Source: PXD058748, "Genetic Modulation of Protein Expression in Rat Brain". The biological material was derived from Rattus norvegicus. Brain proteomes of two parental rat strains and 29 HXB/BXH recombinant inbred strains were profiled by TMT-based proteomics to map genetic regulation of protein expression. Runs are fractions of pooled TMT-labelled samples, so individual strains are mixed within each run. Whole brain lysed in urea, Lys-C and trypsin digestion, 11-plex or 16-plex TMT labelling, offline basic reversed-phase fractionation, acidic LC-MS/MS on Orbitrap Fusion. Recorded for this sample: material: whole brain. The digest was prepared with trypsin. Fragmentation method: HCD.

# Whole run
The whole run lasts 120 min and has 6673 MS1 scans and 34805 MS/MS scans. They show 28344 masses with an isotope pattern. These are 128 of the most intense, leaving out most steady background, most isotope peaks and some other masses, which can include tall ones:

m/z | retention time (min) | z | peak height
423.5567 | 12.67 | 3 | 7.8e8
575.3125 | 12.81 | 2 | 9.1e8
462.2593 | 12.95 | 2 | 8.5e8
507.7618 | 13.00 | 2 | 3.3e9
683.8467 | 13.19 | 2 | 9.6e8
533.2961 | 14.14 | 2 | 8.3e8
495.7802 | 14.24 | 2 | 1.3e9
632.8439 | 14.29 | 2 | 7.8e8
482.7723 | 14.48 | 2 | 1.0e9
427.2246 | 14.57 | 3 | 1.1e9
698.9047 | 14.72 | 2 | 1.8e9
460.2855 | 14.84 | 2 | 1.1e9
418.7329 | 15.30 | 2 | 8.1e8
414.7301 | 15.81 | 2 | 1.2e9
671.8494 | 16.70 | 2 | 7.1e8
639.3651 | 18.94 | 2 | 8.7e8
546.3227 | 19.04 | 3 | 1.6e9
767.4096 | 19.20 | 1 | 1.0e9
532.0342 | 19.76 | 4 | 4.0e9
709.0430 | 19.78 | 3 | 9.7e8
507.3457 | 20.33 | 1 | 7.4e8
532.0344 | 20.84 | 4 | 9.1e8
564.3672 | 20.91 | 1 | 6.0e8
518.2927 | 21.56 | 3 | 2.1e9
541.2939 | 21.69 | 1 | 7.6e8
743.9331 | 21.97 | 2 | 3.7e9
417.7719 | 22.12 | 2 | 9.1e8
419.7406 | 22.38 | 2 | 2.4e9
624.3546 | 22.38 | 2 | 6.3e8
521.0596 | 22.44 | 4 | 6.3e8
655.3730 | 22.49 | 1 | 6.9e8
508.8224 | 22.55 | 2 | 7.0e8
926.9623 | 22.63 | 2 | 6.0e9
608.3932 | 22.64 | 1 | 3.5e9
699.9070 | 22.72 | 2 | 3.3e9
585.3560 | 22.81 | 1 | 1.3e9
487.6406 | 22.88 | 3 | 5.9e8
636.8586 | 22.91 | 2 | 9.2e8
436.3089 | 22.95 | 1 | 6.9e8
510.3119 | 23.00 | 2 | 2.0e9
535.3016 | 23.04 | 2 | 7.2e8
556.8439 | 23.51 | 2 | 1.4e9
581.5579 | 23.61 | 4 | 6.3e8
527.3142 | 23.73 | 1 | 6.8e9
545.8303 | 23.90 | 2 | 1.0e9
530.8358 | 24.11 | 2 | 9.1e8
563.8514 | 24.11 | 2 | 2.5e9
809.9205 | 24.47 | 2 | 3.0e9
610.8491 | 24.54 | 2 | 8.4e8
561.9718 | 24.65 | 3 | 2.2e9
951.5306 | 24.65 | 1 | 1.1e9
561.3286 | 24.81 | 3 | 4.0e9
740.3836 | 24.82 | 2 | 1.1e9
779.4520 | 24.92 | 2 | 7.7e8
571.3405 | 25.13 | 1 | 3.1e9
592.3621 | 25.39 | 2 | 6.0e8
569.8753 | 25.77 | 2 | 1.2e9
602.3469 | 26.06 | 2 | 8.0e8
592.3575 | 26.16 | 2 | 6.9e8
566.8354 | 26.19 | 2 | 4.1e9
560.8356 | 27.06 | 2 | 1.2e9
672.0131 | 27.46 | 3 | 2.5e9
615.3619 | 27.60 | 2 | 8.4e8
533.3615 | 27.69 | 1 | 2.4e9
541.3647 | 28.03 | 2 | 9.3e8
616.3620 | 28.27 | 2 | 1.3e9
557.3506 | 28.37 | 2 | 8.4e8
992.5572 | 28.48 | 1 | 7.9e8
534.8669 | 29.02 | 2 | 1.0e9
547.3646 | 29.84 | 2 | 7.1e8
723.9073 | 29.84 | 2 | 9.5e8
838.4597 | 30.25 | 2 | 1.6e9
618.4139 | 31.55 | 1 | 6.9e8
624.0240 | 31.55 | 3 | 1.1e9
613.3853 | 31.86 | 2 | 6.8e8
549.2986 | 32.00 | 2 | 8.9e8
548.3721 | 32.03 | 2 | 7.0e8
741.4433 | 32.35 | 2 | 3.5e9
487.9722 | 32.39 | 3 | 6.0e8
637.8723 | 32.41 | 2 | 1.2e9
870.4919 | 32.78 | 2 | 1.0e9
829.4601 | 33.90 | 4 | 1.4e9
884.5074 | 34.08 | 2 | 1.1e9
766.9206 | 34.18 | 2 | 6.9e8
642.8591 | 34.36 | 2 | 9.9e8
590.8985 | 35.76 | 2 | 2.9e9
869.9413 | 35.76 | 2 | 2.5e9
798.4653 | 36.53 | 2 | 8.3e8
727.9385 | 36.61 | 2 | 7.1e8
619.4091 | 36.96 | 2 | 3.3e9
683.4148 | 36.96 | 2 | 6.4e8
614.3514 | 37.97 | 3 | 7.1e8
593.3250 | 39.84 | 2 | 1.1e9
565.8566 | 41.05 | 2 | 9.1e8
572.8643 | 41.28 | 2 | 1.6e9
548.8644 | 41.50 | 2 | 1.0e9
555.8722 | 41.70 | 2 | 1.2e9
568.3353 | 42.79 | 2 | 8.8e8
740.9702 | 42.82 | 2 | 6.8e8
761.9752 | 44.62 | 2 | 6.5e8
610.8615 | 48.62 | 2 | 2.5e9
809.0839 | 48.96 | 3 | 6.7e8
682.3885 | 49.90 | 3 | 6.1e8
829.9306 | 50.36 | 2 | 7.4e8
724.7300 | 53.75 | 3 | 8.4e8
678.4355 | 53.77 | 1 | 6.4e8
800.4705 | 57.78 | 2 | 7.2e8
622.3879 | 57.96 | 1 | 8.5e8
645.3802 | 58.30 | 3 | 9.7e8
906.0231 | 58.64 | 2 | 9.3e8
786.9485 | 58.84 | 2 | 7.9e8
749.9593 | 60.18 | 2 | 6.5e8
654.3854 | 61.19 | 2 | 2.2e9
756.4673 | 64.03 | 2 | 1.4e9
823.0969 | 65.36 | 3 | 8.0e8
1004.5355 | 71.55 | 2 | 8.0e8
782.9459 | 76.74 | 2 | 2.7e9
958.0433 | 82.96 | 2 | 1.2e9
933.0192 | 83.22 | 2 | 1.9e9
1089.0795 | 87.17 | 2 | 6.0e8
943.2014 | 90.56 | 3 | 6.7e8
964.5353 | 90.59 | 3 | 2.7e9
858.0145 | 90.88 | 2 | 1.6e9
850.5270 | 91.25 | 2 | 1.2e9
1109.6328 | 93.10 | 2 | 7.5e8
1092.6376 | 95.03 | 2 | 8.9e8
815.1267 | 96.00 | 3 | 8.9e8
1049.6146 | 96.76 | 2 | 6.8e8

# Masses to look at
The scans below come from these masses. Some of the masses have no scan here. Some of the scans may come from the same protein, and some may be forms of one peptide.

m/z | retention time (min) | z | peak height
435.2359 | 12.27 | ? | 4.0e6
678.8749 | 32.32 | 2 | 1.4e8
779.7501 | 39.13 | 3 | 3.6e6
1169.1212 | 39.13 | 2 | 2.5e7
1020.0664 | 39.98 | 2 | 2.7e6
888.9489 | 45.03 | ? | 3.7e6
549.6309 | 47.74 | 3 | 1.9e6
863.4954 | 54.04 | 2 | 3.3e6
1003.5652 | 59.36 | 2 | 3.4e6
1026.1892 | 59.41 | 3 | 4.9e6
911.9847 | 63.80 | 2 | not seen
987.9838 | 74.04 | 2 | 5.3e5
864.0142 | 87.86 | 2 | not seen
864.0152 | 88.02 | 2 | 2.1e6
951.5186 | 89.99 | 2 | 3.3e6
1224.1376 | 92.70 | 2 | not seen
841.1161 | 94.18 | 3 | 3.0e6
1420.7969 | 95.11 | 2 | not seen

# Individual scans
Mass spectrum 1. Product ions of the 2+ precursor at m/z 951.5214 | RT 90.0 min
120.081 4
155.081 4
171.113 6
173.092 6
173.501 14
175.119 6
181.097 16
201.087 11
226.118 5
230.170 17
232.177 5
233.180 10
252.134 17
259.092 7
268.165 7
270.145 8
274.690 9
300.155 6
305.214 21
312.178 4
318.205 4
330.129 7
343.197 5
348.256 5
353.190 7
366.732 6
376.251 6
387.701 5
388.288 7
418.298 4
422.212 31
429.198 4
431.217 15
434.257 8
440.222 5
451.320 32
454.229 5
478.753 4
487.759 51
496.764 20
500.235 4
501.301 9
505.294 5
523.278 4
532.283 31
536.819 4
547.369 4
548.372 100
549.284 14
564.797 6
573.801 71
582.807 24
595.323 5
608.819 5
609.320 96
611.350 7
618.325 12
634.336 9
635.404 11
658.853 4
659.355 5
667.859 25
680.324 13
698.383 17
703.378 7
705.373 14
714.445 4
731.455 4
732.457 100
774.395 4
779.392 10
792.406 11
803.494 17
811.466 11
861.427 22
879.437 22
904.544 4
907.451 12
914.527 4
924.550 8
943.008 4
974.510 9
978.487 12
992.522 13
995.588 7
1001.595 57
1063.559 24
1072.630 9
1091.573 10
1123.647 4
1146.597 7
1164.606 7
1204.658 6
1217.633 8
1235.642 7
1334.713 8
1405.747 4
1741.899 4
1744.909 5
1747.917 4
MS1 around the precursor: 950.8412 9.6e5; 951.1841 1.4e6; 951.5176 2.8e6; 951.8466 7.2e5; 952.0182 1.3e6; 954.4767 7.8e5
Rank 1: [TMTpro]-EDMVQALLSC[Carbamidomethyl]K[TMTpro] [0.90]
Fragment ions: y1 at 451.32; tag ion at 305.21; y3 at 698.38; b2 at 549.28; b3 at 680.32; b6 at 978.49; b5 at 907.45; y4 at 811.47; b4 at 779.39; b7 at 1091.57; y5 at 924.55; b1 at 434.26; y2 at 611.35; y6 at 995.59; b8 at 1204.66; y7 at 1123.65; precursor-NH3++ at 943.01

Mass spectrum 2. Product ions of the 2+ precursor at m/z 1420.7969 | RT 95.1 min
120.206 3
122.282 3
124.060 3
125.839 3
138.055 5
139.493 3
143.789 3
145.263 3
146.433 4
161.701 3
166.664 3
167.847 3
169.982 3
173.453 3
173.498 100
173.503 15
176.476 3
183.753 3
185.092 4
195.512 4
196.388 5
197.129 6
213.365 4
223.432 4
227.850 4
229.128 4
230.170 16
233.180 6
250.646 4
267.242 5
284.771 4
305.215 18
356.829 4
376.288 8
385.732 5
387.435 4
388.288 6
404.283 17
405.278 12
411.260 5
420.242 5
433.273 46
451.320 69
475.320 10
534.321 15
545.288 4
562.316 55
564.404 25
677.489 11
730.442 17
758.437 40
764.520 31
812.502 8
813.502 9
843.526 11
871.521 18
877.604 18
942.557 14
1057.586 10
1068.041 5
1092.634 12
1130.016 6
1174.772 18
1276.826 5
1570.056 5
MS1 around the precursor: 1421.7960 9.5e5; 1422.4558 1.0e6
Rank 1: [TMTpro]-QEPVIADSYNGSTPSILSLIK[TMTpro] [0.99]
Fragment ions: y1 at 451.32; b2 at 562.32; b1 at 433.27; b4 at 758.44; y4 at 764.52; y2 at 564.40; b5 at 871.52; y8 at 1174.77; y5 at 877.60; tag ion at 305.22; a4 at 730.44; a2 at 534.32; b6 at 942.56; a1 at 405.28; a5 at 843.53; y3 at 677.49; b7 at 1057.59; int PV at 197.13; int PSIL at 411.26; b2-NH3 at 545.29; int PS at 185.09

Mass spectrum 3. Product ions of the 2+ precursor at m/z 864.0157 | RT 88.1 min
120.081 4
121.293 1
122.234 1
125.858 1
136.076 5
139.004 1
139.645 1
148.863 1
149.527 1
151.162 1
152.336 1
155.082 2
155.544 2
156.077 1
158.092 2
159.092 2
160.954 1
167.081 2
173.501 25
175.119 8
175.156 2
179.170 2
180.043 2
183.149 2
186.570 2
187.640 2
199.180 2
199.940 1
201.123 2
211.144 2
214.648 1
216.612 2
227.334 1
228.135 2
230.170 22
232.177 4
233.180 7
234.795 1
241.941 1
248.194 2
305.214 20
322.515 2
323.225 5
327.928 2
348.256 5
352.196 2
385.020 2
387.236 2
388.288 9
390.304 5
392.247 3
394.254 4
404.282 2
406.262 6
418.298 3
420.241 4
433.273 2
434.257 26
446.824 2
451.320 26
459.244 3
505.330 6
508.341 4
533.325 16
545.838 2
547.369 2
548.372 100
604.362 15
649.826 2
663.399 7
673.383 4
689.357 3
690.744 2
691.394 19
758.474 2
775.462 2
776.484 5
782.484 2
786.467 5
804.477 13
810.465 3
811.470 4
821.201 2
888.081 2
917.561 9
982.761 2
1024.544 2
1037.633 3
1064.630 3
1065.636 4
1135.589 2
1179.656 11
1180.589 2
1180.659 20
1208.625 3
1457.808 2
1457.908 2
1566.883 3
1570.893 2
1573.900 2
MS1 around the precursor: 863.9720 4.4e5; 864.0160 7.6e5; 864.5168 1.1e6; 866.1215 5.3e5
Rank 1: [TMTpro]-EVASLLFDPK[TMTpro] [0.99]
Fragment ions: y2 at 548.37; b1 at 434.26; y1 at 451.32; tag ion at 305.21; b4 at 691.39; b2 at 533.33; b3 at 604.36; b5 at 804.48; b8 at 1179.66; b6 at 917.56; y3 at 663.40; a2 at 505.33; a1 at 406.26; b5-H2O at 786.47; a5 at 776.48; immonium F at 120.08; b7 M+1 at 1065.64; b4-H2O at 673.38; y4 at 810.47; b7 at 1064.63; int SL at 201.12

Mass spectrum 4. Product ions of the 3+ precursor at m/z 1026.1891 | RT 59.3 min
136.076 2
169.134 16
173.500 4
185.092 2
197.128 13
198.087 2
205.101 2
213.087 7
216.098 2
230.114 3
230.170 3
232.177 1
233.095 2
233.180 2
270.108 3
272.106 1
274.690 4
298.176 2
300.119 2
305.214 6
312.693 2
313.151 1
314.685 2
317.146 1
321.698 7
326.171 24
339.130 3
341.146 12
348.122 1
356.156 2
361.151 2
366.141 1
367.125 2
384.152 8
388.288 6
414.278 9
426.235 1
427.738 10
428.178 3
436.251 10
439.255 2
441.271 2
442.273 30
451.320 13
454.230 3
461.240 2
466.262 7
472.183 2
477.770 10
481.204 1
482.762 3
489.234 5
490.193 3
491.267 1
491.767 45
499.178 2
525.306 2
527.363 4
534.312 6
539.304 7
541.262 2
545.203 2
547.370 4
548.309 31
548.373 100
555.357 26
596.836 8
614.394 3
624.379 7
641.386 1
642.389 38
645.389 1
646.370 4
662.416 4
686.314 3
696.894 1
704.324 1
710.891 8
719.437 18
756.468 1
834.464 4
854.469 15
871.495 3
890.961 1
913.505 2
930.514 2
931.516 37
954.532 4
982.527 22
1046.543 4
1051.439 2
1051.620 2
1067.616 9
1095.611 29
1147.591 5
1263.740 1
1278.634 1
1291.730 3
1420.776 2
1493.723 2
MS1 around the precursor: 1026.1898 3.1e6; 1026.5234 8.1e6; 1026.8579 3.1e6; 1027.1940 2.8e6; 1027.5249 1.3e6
Rank 1: [TMTpro]-HISPDQLPVEYGGTMTDPDGNPK[TMTpro] [0.99]
Fragment ions: y2 at 548.37; b6++ at 491.77; b3 at 642.39; y6 at 931.52; b7++ at 548.31; b1 at 442.27; b7 at 1095.61; b2 at 555.36; int PVE at 326.17; b6 at 982.53; y4 at 719.44; int PV-CO at 169.13; b5 at 854.47; int PV at 197.13; y1 at 451.32; int PDQ at 341.15; b5++ at 427.74; a1 at 414.28; a7 at 1067.62; b8++ at 596.84; int PDGN at 384.15; b10++ at 710.89; b7-H2O++ at 539.30; int PD at 213.09; b3++ at 321.70; b3-H2O at 624.38; y6++ at 466.26; tag ion at 305.21; y8 at 1147.59; int PVEY at 489.23; a2 at 527.36; y3 at 662.42; y2++ at 274.69; y5 at 834.46; y7 at 1046.54; b9++ at 646.37; a6 at 954.53; b6-H2O++ at 482.76; int PDQL at 454.23; int PDG at 270.11; a3 at 614.39; b9 at 1291.73; int SPDQ at 428.18; int SP at 185.09; y6-H2O at 913.51; int ISP at 298.18; immonium Y at 136.08; int GGT at 216.10; b10 at 1420.78; int SPD at 300.12; int TM at 233.10; b3-H2O++ at 312.69; int TM-CO at 205.10; int GGT-H2O at 198.09; int LPVE at 439.26; y12 at 1493.72; int MTD at 348.12; a9 at 1263.74; b14-H2O++ at 890.96; y3-NH3 at 645.39; int PDGNP at 481.20; y9 at 1278.63

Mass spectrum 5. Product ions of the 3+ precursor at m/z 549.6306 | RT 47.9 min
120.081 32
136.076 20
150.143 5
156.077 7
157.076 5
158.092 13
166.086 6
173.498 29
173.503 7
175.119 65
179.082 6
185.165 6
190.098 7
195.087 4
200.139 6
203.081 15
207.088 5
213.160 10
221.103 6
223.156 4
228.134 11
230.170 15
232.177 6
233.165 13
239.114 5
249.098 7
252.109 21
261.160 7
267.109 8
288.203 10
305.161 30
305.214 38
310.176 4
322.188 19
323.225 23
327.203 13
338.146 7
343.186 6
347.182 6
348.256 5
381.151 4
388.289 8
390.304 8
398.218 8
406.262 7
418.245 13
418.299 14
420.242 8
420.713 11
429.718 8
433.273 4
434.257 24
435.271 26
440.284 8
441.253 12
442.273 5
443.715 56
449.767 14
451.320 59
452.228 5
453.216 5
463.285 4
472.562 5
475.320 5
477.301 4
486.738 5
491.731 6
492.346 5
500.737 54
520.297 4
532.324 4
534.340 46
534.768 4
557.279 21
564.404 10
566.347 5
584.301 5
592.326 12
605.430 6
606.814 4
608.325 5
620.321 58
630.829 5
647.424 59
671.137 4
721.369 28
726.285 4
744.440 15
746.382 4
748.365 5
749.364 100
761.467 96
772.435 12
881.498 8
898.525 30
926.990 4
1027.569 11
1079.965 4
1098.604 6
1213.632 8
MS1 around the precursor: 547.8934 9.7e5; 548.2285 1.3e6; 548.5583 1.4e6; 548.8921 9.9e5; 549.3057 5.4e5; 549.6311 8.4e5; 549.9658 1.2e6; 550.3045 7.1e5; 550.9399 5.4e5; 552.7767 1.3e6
Rank 1: [TMTpro]-EDAEHNLVLFR [0.99]
Fragment ions: b4 at 749.36; y6 at 761.47; y1 at 175.12; y5 at 647.42; b3 at 620.32; b5++ at 443.72; b6++ at 500.74; y4 at 534.34; tag ion at 305.21; immonium F at 120.08; y2-NH3 at 305.16; y7 at 898.53; a4 at 721.37; y3 at 435.27; b1 at 434.26; b7++ at 557.28; int HN at 252.11; y2 at 322.19; y6-NH3 at 744.44; y7++ at 449.77; int LF-CO at 233.17; int NLV at 327.20; y3-NH3 at 418.25; y1-NH3 at 158.09; a3 at 592.33; y7-NH3++ at 441.25; int NL at 228.13; y8 at 1027.57; int LV at 213.16; y10 at 1213.63; int EH at 267.11; y7-NH3 at 881.50; int NLVL at 440.28; int AEH at 338.15; a1 at 406.26; int EH-H2O at 249.10; int LF at 261.16; int LV-CO at 185.17; int NL-CO at 200.14; y9 at 1098.60; b6-H2O++ at 491.73; int EH-CO at 239.11; int EHN at 381.15; b8++ at 606.81

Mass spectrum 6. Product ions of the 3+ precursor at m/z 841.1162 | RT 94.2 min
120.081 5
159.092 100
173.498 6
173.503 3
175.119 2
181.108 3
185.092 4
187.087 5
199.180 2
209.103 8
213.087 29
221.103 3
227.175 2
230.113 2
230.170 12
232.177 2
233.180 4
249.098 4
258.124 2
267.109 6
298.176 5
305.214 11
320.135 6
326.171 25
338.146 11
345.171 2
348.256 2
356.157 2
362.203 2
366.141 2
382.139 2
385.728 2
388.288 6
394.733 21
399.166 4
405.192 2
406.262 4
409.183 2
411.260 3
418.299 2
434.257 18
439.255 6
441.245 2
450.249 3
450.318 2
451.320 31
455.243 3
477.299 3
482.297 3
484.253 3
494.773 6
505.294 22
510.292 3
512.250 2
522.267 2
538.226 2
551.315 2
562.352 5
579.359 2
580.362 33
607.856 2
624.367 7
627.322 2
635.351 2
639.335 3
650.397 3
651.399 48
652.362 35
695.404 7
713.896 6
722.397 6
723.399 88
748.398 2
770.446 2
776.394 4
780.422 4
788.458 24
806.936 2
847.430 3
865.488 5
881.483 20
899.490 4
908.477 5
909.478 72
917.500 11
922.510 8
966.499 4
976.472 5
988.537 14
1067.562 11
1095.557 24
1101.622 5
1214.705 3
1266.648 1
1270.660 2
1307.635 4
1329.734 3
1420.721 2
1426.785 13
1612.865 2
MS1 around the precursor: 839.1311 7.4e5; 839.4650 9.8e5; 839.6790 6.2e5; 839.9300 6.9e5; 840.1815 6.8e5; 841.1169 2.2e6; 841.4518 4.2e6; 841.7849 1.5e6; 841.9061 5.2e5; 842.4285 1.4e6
Rank 1: [TMTpro]-EAFAWWPDLLAEHAEK[TMTpro] [0.99]
Fragment ions: immonium W at 159.09; b4 at 723.40; b5 at 909.48; y3 at 651.40; b3 at 652.36; y2 at 580.36; y1 at 451.32; int PD at 213.09; int PDL at 326.17; b6 at 1095.56; y4 at 788.46; b2 at 505.29; y4++ at 394.73; a5 at 881.48; b1 at 434.26; y6 at 988.54; y10 at 1426.79; int AEH at 338.15; tag ion at 305.21; y5 at 917.50; a6 at 1067.56; int HA at 209.10; a4 at 695.40; a3 at 624.37; y6++ at 494.77; int AEH-H2O at 320.14; int PDLL at 439.26; y10++ at 713.90; int EH at 267.11; y7 at 1101.62; immonium F at 120.08; y2-H2O at 562.35; int WPD at 399.17; int PD-CO at 185.09; int EH-H2O at 249.10; a1 at 406.26; y5-H2O at 899.49; b8 at 1307.64; int PDLLAE at 639.34; int PDLLA at 510.29; a2 at 477.30; int HA-CO at 181.11; y8 at 1214.71; y9 at 1329.73; y5-H2O++ at 450.25; y4-H2O++ at 385.73; int LL at 227.18; y7++ at 551.32; int AEHA at 409.18; int LL-CO at 199.18; y8++ at 607.86; b9 at 1420.72; int WPDL at 512.25; int FAW at 405.19; int AW at 258.12; y11++ at 806.94; y11 at 1612.87; y4-H2O at 770.45

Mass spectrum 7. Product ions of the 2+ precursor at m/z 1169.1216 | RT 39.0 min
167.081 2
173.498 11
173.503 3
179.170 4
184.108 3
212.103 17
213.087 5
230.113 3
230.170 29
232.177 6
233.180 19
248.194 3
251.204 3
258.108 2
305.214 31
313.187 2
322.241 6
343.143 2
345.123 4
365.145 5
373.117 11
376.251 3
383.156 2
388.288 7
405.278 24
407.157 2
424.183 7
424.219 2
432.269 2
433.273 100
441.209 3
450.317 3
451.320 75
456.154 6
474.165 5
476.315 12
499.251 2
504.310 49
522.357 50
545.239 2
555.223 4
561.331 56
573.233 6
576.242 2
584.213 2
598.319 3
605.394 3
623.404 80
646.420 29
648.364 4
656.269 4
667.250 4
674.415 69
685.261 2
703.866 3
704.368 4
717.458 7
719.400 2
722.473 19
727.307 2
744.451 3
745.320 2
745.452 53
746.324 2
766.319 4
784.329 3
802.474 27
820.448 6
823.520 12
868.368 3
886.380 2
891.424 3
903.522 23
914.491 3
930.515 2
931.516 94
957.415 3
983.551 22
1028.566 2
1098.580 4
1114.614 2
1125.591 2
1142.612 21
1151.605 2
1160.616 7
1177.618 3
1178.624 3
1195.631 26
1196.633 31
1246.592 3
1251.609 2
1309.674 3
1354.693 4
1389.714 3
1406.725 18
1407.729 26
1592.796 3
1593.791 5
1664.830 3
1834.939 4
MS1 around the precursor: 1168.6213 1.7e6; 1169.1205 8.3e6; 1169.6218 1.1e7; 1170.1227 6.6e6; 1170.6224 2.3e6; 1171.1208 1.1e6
Rank 1: [TMTpro]-QAGLAGEPNPDC[Carbamidomethyl]TVTAK[TMTpro] [0.99]
Fragment ions: b1 at 433.27; b7 at 931.52; y3 at 623.40; y1 at 451.32; b4 at 674.42; b3 at 561.33; b5 at 745.45; y2 at 522.36; b2 at 504.31; tag ion at 305.21; y8 M+1 at 1196.63; a4 at 646.42; b6 at 802.47; y10 M+1 at 1407.73; y8 at 1195.63; a1 at 405.28; a7 at 903.52; y6 at 983.55; b9 at 1142.61; y4 at 722.47; y10 at 1406.73; int PN at 212.10; y5 at 823.52; a2 at 476.32; int PDC[Carbamidomethyl] at 373.12; int PNPD at 424.18; a5 at 717.46; precursor-NH3++ at 1160.62; int PDC[Carbamidomethyl]TV at 573.23; int PDC[Carbamidomethyl]T at 474.17; int PD at 213.09; y10++ M+1 at 704.37; b11 at 1354.69; y7 at 1098.58; int PN-CO at 184.11; y8-H2O M+1 at 1178.62; y9 at 1309.67; y10++ at 703.87; b7-NH3 at 914.49; y8-H2O at 1177.62; y12 at 1592.80; y8++ at 598.32; y3-H2O at 605.39; int PNPDC[Carbamidomethyl]T at 685.26; int AGLA at 313.19; int AGE at 258.11; a9 at 1114.61; b8 at 1028.57; b9-NH3 at 1125.59; int PNPDC[Carbamidomethyl] at 584.21

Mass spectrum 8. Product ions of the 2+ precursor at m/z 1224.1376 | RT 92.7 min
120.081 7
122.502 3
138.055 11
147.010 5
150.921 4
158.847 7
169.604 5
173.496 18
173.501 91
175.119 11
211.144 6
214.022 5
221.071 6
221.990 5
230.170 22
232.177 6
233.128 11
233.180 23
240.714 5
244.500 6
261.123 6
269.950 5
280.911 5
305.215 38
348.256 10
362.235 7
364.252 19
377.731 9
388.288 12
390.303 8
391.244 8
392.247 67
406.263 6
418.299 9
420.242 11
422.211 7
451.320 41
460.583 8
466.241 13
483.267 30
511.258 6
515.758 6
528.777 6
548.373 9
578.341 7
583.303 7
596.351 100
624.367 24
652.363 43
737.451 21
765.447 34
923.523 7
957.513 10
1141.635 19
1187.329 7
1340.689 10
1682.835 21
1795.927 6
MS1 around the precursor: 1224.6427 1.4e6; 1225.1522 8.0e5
Rank 1: [TMTpro]-SPYLPAEEDALFVDLPGGPR [0.90]
Fragment ions: y6 at 596.35; b1 at 392.25; b3 at 652.36; tag ion at 305.22; b4 at 765.45; y5 at 483.27; a3 at 624.37; a4 at 737.45; y16 at 1682.84; y11 at 1141.64; a1 at 364.25; y5-NH3 at 466.24; y1 at 175.12; int PY-CO at 233.13; y9 at 957.51; immonium F at 120.08; y17 at 1795.93; int LP at 211.14; int PY at 261.12

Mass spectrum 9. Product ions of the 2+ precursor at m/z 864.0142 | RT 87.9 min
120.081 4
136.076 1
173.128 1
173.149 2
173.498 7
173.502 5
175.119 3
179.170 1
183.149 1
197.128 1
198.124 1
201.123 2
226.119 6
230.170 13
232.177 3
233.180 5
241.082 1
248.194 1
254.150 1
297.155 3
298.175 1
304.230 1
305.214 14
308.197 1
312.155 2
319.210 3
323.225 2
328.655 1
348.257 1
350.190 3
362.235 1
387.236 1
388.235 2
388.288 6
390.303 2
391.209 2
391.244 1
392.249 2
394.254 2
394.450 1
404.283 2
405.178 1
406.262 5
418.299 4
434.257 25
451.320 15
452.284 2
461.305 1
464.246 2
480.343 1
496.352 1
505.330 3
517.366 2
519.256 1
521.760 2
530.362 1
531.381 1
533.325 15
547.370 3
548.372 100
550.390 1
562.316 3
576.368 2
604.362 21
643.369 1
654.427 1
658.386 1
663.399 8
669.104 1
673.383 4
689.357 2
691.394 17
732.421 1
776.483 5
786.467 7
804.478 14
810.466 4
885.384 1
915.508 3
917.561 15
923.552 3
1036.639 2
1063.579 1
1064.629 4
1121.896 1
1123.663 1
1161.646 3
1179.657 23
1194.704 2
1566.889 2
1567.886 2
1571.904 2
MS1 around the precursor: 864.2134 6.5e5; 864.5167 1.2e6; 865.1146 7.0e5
Same precursor as scan 3 and at about the same time. The peaks in common include scan 3's b5, b6, b7, b8, y1, y2, y3 and y4.
Rank 1: [TMTpro]-EVASLLFDPK[TMTpro] [0.99]
Fragment ions: y2 at 548.37; b1 at 434.26; b8 at 1179.66; b3 at 604.36; b4 at 691.39; b2 at 533.33; y1 at 451.32; b6 at 917.56; b5 at 804.48; tag ion at 305.21; y3 at 663.40; b5-H2O at 786.47; a5 at 776.48; a1 at 406.26; b4-H2O at 673.38; immonium F at 120.08; b7 at 1064.63; y4 at 810.47; y5 at 923.55; a2 at 505.33; b8-H2O at 1161.65; y8 at 1194.70; int SL at 201.12; a3 at 576.37; y6 at 1036.64; y7 at 1123.66; y2-H2O at 530.36; int SL-CO at 173.13

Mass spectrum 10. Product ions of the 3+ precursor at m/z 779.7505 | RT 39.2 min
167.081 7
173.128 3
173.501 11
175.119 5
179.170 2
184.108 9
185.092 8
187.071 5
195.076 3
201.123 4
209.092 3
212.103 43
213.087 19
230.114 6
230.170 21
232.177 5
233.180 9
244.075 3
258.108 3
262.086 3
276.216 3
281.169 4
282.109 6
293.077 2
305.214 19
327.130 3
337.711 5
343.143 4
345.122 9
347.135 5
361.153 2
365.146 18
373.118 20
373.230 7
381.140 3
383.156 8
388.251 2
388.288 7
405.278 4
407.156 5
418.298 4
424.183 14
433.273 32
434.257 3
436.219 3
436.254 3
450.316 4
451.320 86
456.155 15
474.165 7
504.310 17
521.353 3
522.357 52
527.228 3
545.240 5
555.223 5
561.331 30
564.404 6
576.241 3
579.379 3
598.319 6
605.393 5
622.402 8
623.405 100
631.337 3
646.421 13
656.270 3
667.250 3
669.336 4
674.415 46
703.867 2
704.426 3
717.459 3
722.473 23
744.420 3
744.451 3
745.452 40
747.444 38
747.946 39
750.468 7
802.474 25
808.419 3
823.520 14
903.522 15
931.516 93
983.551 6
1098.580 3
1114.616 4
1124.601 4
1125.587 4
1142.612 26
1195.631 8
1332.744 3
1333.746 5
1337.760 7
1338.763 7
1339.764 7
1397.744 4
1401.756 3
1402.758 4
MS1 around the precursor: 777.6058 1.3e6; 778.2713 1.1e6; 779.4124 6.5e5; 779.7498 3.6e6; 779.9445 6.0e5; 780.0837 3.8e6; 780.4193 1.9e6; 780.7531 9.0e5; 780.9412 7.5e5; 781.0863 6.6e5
The same neutral mass as scan 7, at another charge and at about the same time. Recurring here: scan 7's y3, y4, y5, y6, y7, y8, y8++ and y10++.
Rank 1: [TMTpro]-QAGLAGEPNPDC[Carbamidomethyl]TVTAK[TMTpro] [0.99]
Fragment ions: y3 at 623.41; b7 at 931.52; y1 at 451.32; y2 at 522.36; b4 at 674.42; int PN at 212.10; b5 at 745.45; b1 at 433.27; b3 at 561.33; b9 at 1142.61; b6 at 802.47; y4 at 722.47; int PDC[Carbamidomethyl] at 373.12; int PD at 213.09; tag ion at 305.21; b2 at 504.31; a7 at 903.52; y5 at 823.52; int PNPD at 424.18; a4 at 646.42; int PN-CO at 184.11; y8 at 1195.63; int PD-CO at 185.09; int PDC[Carbamidomethyl]T at 474.17; y6 at 983.55; y8++ at 598.32; y3-H2O at 605.39; int GE at 187.07; a9 at 1114.62; a1 at 405.28; b9-NH3 at 1125.59; b9-H2O at 1124.60; int TV at 201.12; int C[Carbamidomethyl]TV-H2O at 343.14; int NPD at 327.13; int TV-CO at 173.13; int C[Carbamidomethyl]T at 262.09; int C[Carbamidomethyl]T-H2O at 244.08; a5 at 717.46; y7 at 1098.58; int AGE at 258.11; int C[Carbamidomethyl]TV at 361.15; y10++ at 703.87

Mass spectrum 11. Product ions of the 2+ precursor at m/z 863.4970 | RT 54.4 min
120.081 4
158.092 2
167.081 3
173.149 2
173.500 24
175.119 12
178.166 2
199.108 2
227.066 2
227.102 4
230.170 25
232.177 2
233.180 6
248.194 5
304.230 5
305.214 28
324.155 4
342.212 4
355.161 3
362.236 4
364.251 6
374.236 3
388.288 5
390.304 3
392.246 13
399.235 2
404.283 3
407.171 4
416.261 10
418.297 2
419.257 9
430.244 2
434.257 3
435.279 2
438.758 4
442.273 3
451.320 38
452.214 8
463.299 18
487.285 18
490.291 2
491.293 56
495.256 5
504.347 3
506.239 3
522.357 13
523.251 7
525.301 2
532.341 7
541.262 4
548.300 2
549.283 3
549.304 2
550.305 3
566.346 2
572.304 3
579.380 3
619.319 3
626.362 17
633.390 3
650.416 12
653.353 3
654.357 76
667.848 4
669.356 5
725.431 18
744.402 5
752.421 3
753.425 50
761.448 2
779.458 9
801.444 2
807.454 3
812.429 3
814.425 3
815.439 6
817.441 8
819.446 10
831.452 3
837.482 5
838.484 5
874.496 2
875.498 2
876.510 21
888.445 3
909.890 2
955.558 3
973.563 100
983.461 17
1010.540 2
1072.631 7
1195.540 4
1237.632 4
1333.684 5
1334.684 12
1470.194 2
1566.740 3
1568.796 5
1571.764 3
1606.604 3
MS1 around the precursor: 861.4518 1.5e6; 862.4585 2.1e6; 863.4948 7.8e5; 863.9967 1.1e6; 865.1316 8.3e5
Rank 1: [TMTpro]-WYVPPEQAK[TMTpro] [0.99]
Fragment ions: y6 at 973.56; b2 at 654.36; b1 at 491.29; b3 at 753.43; y1 at 451.32; tag ion at 305.21; y5 at 876.51; a3 at 725.43; y6++ at 487.29; a1 at 463.30; a2 at 626.36; y2 at 522.36; y3 at 650.42; y4 at 779.46; int PPEQ at 452.21; y7 at 1072.63; int PPEQA at 523.25; int PPE at 324.16; int PE at 227.10; y5++ at 438.76; y6-H2O at 955.56; y2-H2O at 504.35; y3-NH3 at 633.39; int PEQ at 355.16; int PE-CO at 199.11; y5-NH3++ at 430.24; y4-H2O at 761.45

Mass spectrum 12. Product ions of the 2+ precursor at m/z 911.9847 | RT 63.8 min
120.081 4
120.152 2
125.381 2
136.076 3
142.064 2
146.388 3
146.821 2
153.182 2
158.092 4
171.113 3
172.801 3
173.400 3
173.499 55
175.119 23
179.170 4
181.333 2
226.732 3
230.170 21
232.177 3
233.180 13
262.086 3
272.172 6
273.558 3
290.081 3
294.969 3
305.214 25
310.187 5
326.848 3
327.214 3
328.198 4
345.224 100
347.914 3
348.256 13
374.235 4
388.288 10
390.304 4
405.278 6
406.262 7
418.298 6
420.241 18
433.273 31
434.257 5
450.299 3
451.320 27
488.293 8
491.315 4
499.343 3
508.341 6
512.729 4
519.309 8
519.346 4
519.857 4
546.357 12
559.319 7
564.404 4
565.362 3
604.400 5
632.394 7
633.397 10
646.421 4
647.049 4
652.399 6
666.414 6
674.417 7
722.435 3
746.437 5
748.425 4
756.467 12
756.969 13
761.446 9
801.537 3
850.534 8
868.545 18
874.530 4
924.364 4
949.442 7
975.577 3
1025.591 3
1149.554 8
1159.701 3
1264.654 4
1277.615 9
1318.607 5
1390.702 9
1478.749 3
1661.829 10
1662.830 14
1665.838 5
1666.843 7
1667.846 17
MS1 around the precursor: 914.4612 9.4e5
Rank 1: [TMTpro]-QIQSLTC[Carbamidomethyl]EVDGLR [0.99]
Fragment ions: y3 at 345.22; b1 at 433.27; tag ion at 305.21; y1 at 175.12; b2 at 546.36; b4 at 761.45; y11 at 1277.62; y12 at 1390.70; y10 at 1149.55; y5 at 559.32; y8 at 949.44; b3 at 674.42; a1 at 405.28; b5 at 874.53; b8 at 1264.65; a3 at 646.42; y3-NH3 at 328.20; y1-NH3 at 158.09; b10 at 1478.75; y3-H2O at 327.21; b6 at 975.58

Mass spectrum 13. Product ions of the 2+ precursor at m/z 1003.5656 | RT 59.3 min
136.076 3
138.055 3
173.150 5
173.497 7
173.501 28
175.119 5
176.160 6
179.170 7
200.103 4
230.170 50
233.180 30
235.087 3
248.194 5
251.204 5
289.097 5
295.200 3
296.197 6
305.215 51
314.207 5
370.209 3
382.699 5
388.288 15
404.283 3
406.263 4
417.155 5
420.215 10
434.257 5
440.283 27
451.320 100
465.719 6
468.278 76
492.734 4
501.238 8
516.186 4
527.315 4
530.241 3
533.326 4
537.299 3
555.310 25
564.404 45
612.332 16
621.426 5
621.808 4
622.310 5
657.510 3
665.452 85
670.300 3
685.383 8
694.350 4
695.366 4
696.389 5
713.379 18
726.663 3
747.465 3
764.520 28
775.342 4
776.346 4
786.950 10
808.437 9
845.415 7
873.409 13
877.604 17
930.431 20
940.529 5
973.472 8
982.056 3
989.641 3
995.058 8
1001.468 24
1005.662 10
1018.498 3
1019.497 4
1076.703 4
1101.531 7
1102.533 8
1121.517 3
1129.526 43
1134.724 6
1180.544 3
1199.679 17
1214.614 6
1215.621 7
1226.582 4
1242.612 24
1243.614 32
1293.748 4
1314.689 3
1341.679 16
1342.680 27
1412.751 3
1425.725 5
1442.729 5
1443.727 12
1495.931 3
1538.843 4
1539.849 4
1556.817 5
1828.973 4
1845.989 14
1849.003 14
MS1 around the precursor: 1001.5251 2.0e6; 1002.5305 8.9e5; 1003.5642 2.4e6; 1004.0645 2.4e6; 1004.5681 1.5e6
Rank 1: [TMTpro]-YSGTC[Carbamidomethyl]GAQLVTLK[TMTpro] [0.99]
Fragment ions: y1 at 451.32; y3 at 665.45; b1 at 468.28; tag ion at 305.22; y2 at 564.40; b8 at 1129.53; b9 M+1 at 1243.61; y4 at 764.52; a1 at 440.28; b2 at 555.31; b7 at 1001.47; b9 at 1242.61; b6 at 930.43; b4 at 713.38; y5 at 877.60; b10 at 1341.68; b3 at 612.33; b5 at 873.41; y6 at 1005.66; a8 M+1 at 1102.53; precursor-NH3++ at 995.06; a4 at 685.38; a7 at 973.47; a9 M+1 at 1215.62; a5 at 845.42; a8 at 1101.53; int LVT-H2O at 296.20; a9 at 1214.61; int C[Carbamidomethyl]GAQ at 417.16; int C[Carbamidomethyl]GA at 289.10; b11 at 1442.73; int LVT at 314.21; int AQ at 200.10; a2 at 527.32; y12 M+1 at 1539.85; y9 at 1293.75; b4-H2O at 695.37; y12 at 1538.84; y7 at 1076.70; b2-H2O at 537.30; immonium Y at 136.08; int GAQL at 370.21

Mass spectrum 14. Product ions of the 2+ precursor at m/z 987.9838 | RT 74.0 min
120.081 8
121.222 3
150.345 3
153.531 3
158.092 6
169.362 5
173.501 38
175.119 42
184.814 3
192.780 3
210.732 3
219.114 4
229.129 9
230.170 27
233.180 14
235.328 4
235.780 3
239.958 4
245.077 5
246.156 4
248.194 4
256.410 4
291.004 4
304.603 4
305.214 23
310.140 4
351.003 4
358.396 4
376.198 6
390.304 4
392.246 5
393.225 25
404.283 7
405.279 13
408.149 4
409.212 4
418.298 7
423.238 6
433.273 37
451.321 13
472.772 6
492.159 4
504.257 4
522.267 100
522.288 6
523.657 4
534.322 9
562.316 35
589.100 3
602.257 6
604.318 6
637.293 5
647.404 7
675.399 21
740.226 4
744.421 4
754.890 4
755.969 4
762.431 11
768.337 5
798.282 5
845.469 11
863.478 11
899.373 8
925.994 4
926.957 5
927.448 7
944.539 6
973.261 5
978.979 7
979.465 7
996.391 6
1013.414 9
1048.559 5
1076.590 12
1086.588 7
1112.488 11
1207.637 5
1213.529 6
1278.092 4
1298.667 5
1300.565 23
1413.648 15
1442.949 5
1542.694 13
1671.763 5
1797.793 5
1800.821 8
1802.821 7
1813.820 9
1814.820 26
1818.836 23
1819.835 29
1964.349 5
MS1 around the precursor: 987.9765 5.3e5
Rank 1: [TMTpro]-QELSTVNMMDEFAR [0.99]
Fragment ions: y4 at 522.27; y1 at 175.12; b1 at 433.27; b2 at 562.32; y3 at 393.23; tag ion at 305.21; y11 at 1300.57; b3 at 675.40; y12 at 1413.65; a1 at 405.28; y13 at 1542.69; b7 at 1076.59; b5 at 863.48; b5-H2O at 845.47; b4 at 762.43; y9 at 1112.49; y8 at 1013.41; a2 at 534.32; y2-NH3 at 229.13; y7 at 899.37; immonium F at 120.08; precursor-NH3++ at 979.47; precursor-H2O++ at 978.98; a3 at 647.40; y1-NH3 at 158.09; b6-H2O at 944.54; y8-NH3 at 996.39; y10 at 1213.53; y3-NH3 at 376.20; y5 at 637.29; int DE at 245.08; y6 at 768.34; b8 at 1207.64; b4-H2O at 744.42; int NMMD at 492.16; y2 at 246.16; y4-H2O at 504.26; int FA at 219.11

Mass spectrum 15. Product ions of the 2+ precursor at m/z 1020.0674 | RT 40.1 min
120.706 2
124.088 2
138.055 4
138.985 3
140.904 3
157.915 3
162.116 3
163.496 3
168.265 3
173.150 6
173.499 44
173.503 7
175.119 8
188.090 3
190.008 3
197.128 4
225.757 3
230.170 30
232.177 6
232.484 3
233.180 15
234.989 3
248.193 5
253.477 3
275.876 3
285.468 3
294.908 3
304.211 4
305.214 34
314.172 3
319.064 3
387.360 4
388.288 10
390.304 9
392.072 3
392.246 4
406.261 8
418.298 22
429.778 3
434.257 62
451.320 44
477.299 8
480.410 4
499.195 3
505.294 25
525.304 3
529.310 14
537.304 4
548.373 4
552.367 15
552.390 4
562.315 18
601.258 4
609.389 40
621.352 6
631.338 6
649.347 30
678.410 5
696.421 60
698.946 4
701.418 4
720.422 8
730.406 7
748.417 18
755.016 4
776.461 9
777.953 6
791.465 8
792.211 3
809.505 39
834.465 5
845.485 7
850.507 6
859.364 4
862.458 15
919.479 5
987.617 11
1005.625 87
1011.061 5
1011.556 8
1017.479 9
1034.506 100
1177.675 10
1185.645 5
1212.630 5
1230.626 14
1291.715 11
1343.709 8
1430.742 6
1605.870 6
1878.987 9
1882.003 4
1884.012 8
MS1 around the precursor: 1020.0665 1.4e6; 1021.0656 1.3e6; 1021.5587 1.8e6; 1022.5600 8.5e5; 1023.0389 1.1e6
Rank 1: [TMTpro]-EAGSVNGDPVLSGTK[TMTpro] [0.99]
Fragment ions: b8 at 1034.51; y7 at 1005.63; b1 at 434.26; y4 at 696.42; y1 at 451.32; y3 at 609.39; y5 at 809.51; tag ion at 305.21; b4 at 649.35; b2 at 505.29; b3 at 562.32; b5 at 748.42; b6 at 862.46; y2 at 552.37; b10 at 1230.63; y7-H2O at 987.62; y10 at 1291.72; y9 at 1177.68; b8-NH3 at 1017.48; a1 at 406.26; b11 at 1343.71; precursor-NH3++ at 1011.56; a5 at 720.42; a2 at 477.30; b5-H2O at 730.41; b12 at 1430.74; b4-H2O at 631.34; a4 at 621.35; y14 at 1605.87; y4-H2O at 678.41; b7 at 919.48; a6 at 834.47; precursor-H2O++ at 1011.06; int PV at 197.13

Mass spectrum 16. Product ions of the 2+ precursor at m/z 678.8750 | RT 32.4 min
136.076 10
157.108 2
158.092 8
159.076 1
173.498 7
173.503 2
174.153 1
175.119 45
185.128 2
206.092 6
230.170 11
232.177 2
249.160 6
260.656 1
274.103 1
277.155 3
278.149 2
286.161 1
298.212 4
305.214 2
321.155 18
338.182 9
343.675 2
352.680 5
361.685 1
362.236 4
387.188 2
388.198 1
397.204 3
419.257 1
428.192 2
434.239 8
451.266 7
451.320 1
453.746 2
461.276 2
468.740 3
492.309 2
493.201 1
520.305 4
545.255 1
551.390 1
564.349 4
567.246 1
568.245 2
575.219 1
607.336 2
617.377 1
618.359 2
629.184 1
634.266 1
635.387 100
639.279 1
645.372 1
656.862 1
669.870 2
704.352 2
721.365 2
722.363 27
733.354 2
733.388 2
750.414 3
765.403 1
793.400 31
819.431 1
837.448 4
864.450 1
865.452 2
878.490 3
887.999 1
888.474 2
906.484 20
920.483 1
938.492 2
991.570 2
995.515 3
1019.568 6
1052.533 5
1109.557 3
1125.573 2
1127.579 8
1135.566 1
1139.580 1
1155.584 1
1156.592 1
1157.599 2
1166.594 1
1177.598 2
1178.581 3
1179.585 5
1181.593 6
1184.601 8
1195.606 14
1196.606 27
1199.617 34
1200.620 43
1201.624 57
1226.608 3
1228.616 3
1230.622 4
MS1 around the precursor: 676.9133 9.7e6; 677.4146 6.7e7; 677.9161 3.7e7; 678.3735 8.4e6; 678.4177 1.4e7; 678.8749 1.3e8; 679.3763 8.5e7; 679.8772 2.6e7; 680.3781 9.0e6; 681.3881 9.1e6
Rank 1: [TMTpro]-GGTSDALLYR [0.99]
Fragment ions: y5 at 635.39; y1 at 175.12; b6 at 793.40; b5 at 722.36; b7 at 906.48; y2-NH3 at 321.16; immonium Y at 136.08; y2 at 338.18; y3-NH3 at 434.24; y1-NH3 at 158.09; y3 at 451.27; b8 at 1019.57; int LY-CO at 249.16; b1 at 362.24; b3 at 520.31; y4 at 564.35; int ALL at 298.21; y7 at 837.45; y9 at 995.52; a7 at 878.49; int LY at 277.16; y6 at 750.41; precursor-H2O++ at 669.87; tag ion at 305.21; y6-NH3 at 733.39; b4 at 607.34; int SDAL at 387.19; y8 at 938.49; y5-NH3 at 618.36; a8 at 991.57; b5-H2O at 704.35; int AL at 185.13; y1-H2O at 157.11; int ALLY at 461.28; b7-H2O at 888.47; a3 at 492.31; a6 at 765.40; b2 at 419.26; int SDA at 274.10; y7-H2O at 819.43; y8-H2O at 920.48; int GT at 159.08

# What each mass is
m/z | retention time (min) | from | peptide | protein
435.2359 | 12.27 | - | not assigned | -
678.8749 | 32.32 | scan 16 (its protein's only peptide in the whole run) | [TMTpro]-GGTSDALLYR | Cox7a2 (rests on one peptide)
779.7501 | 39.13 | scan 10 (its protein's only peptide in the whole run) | [TMTpro]-QAGLAGEPNPDC[Carbamidomethyl]TVTAK[TMTpro] | Hint3 (rests on one peptide)
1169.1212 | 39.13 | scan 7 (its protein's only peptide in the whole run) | [TMTpro]-QAGLAGEPNPDC[Carbamidomethyl]TVTAK[TMTpro] | Hint3 (rests on one peptide)
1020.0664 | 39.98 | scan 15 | [TMTpro]-EAGSVNGDPVLSGTK[TMTpro] | Custos
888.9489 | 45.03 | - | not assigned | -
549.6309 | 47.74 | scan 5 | [TMTpro]-EDAEHNLVLFR | Prph
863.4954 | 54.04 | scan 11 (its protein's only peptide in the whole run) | [TMTpro]-WYVPPEQAK[TMTpro] | Agfg1 (rests on one peptide)
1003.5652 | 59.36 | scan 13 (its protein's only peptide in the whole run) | [TMTpro]-YSGTC[Carbamidomethyl]GAQLVTLK[TMTpro] | Lamp1 (rests on one peptide)
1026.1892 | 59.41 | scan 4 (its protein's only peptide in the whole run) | [TMTpro]-HISPDQLPVEYGGTMTDPDGNPK[TMTpro] | Sec14l2 (rests on one peptide)
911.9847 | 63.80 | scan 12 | [TMTpro]-QIQSLTC[Carbamidomethyl]EVDGLR | Prph
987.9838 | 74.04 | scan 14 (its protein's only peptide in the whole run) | [TMTpro]-QELSTVNMMDEFAR | Get1 (rests on one peptide)
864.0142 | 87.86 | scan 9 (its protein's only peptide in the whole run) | [TMTpro]-EVASLLFDPK[TMTpro] | Heatr1 (rests on one peptide)
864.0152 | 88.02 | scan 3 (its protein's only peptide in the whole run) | [TMTpro]-EVASLLFDPK[TMTpro] | Heatr1 (rests on one peptide)
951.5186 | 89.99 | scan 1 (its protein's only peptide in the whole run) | [TMTpro]-EDMVQALLSC[Carbamidomethyl]K[TMTpro] | Kank4 (rests on one peptide)
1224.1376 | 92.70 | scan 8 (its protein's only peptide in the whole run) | [TMTpro]-SPYLPAEEDALFVDLPGGPR | Plekha7 (rests on one peptide)
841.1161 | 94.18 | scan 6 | [TMTpro]-EAFAWWPDLLAEHAEK[TMTpro] | Cadps2
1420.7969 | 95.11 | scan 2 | [TMTpro]-QEPVIADSYNGSTPSILSLIK[TMTpro] | Dmxl1

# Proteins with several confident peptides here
- Scans 5 and 12: 2 peptides of Peripherin (Prph, P21807). These scans cover residues 188-198 and 315-327 of its 468 residues.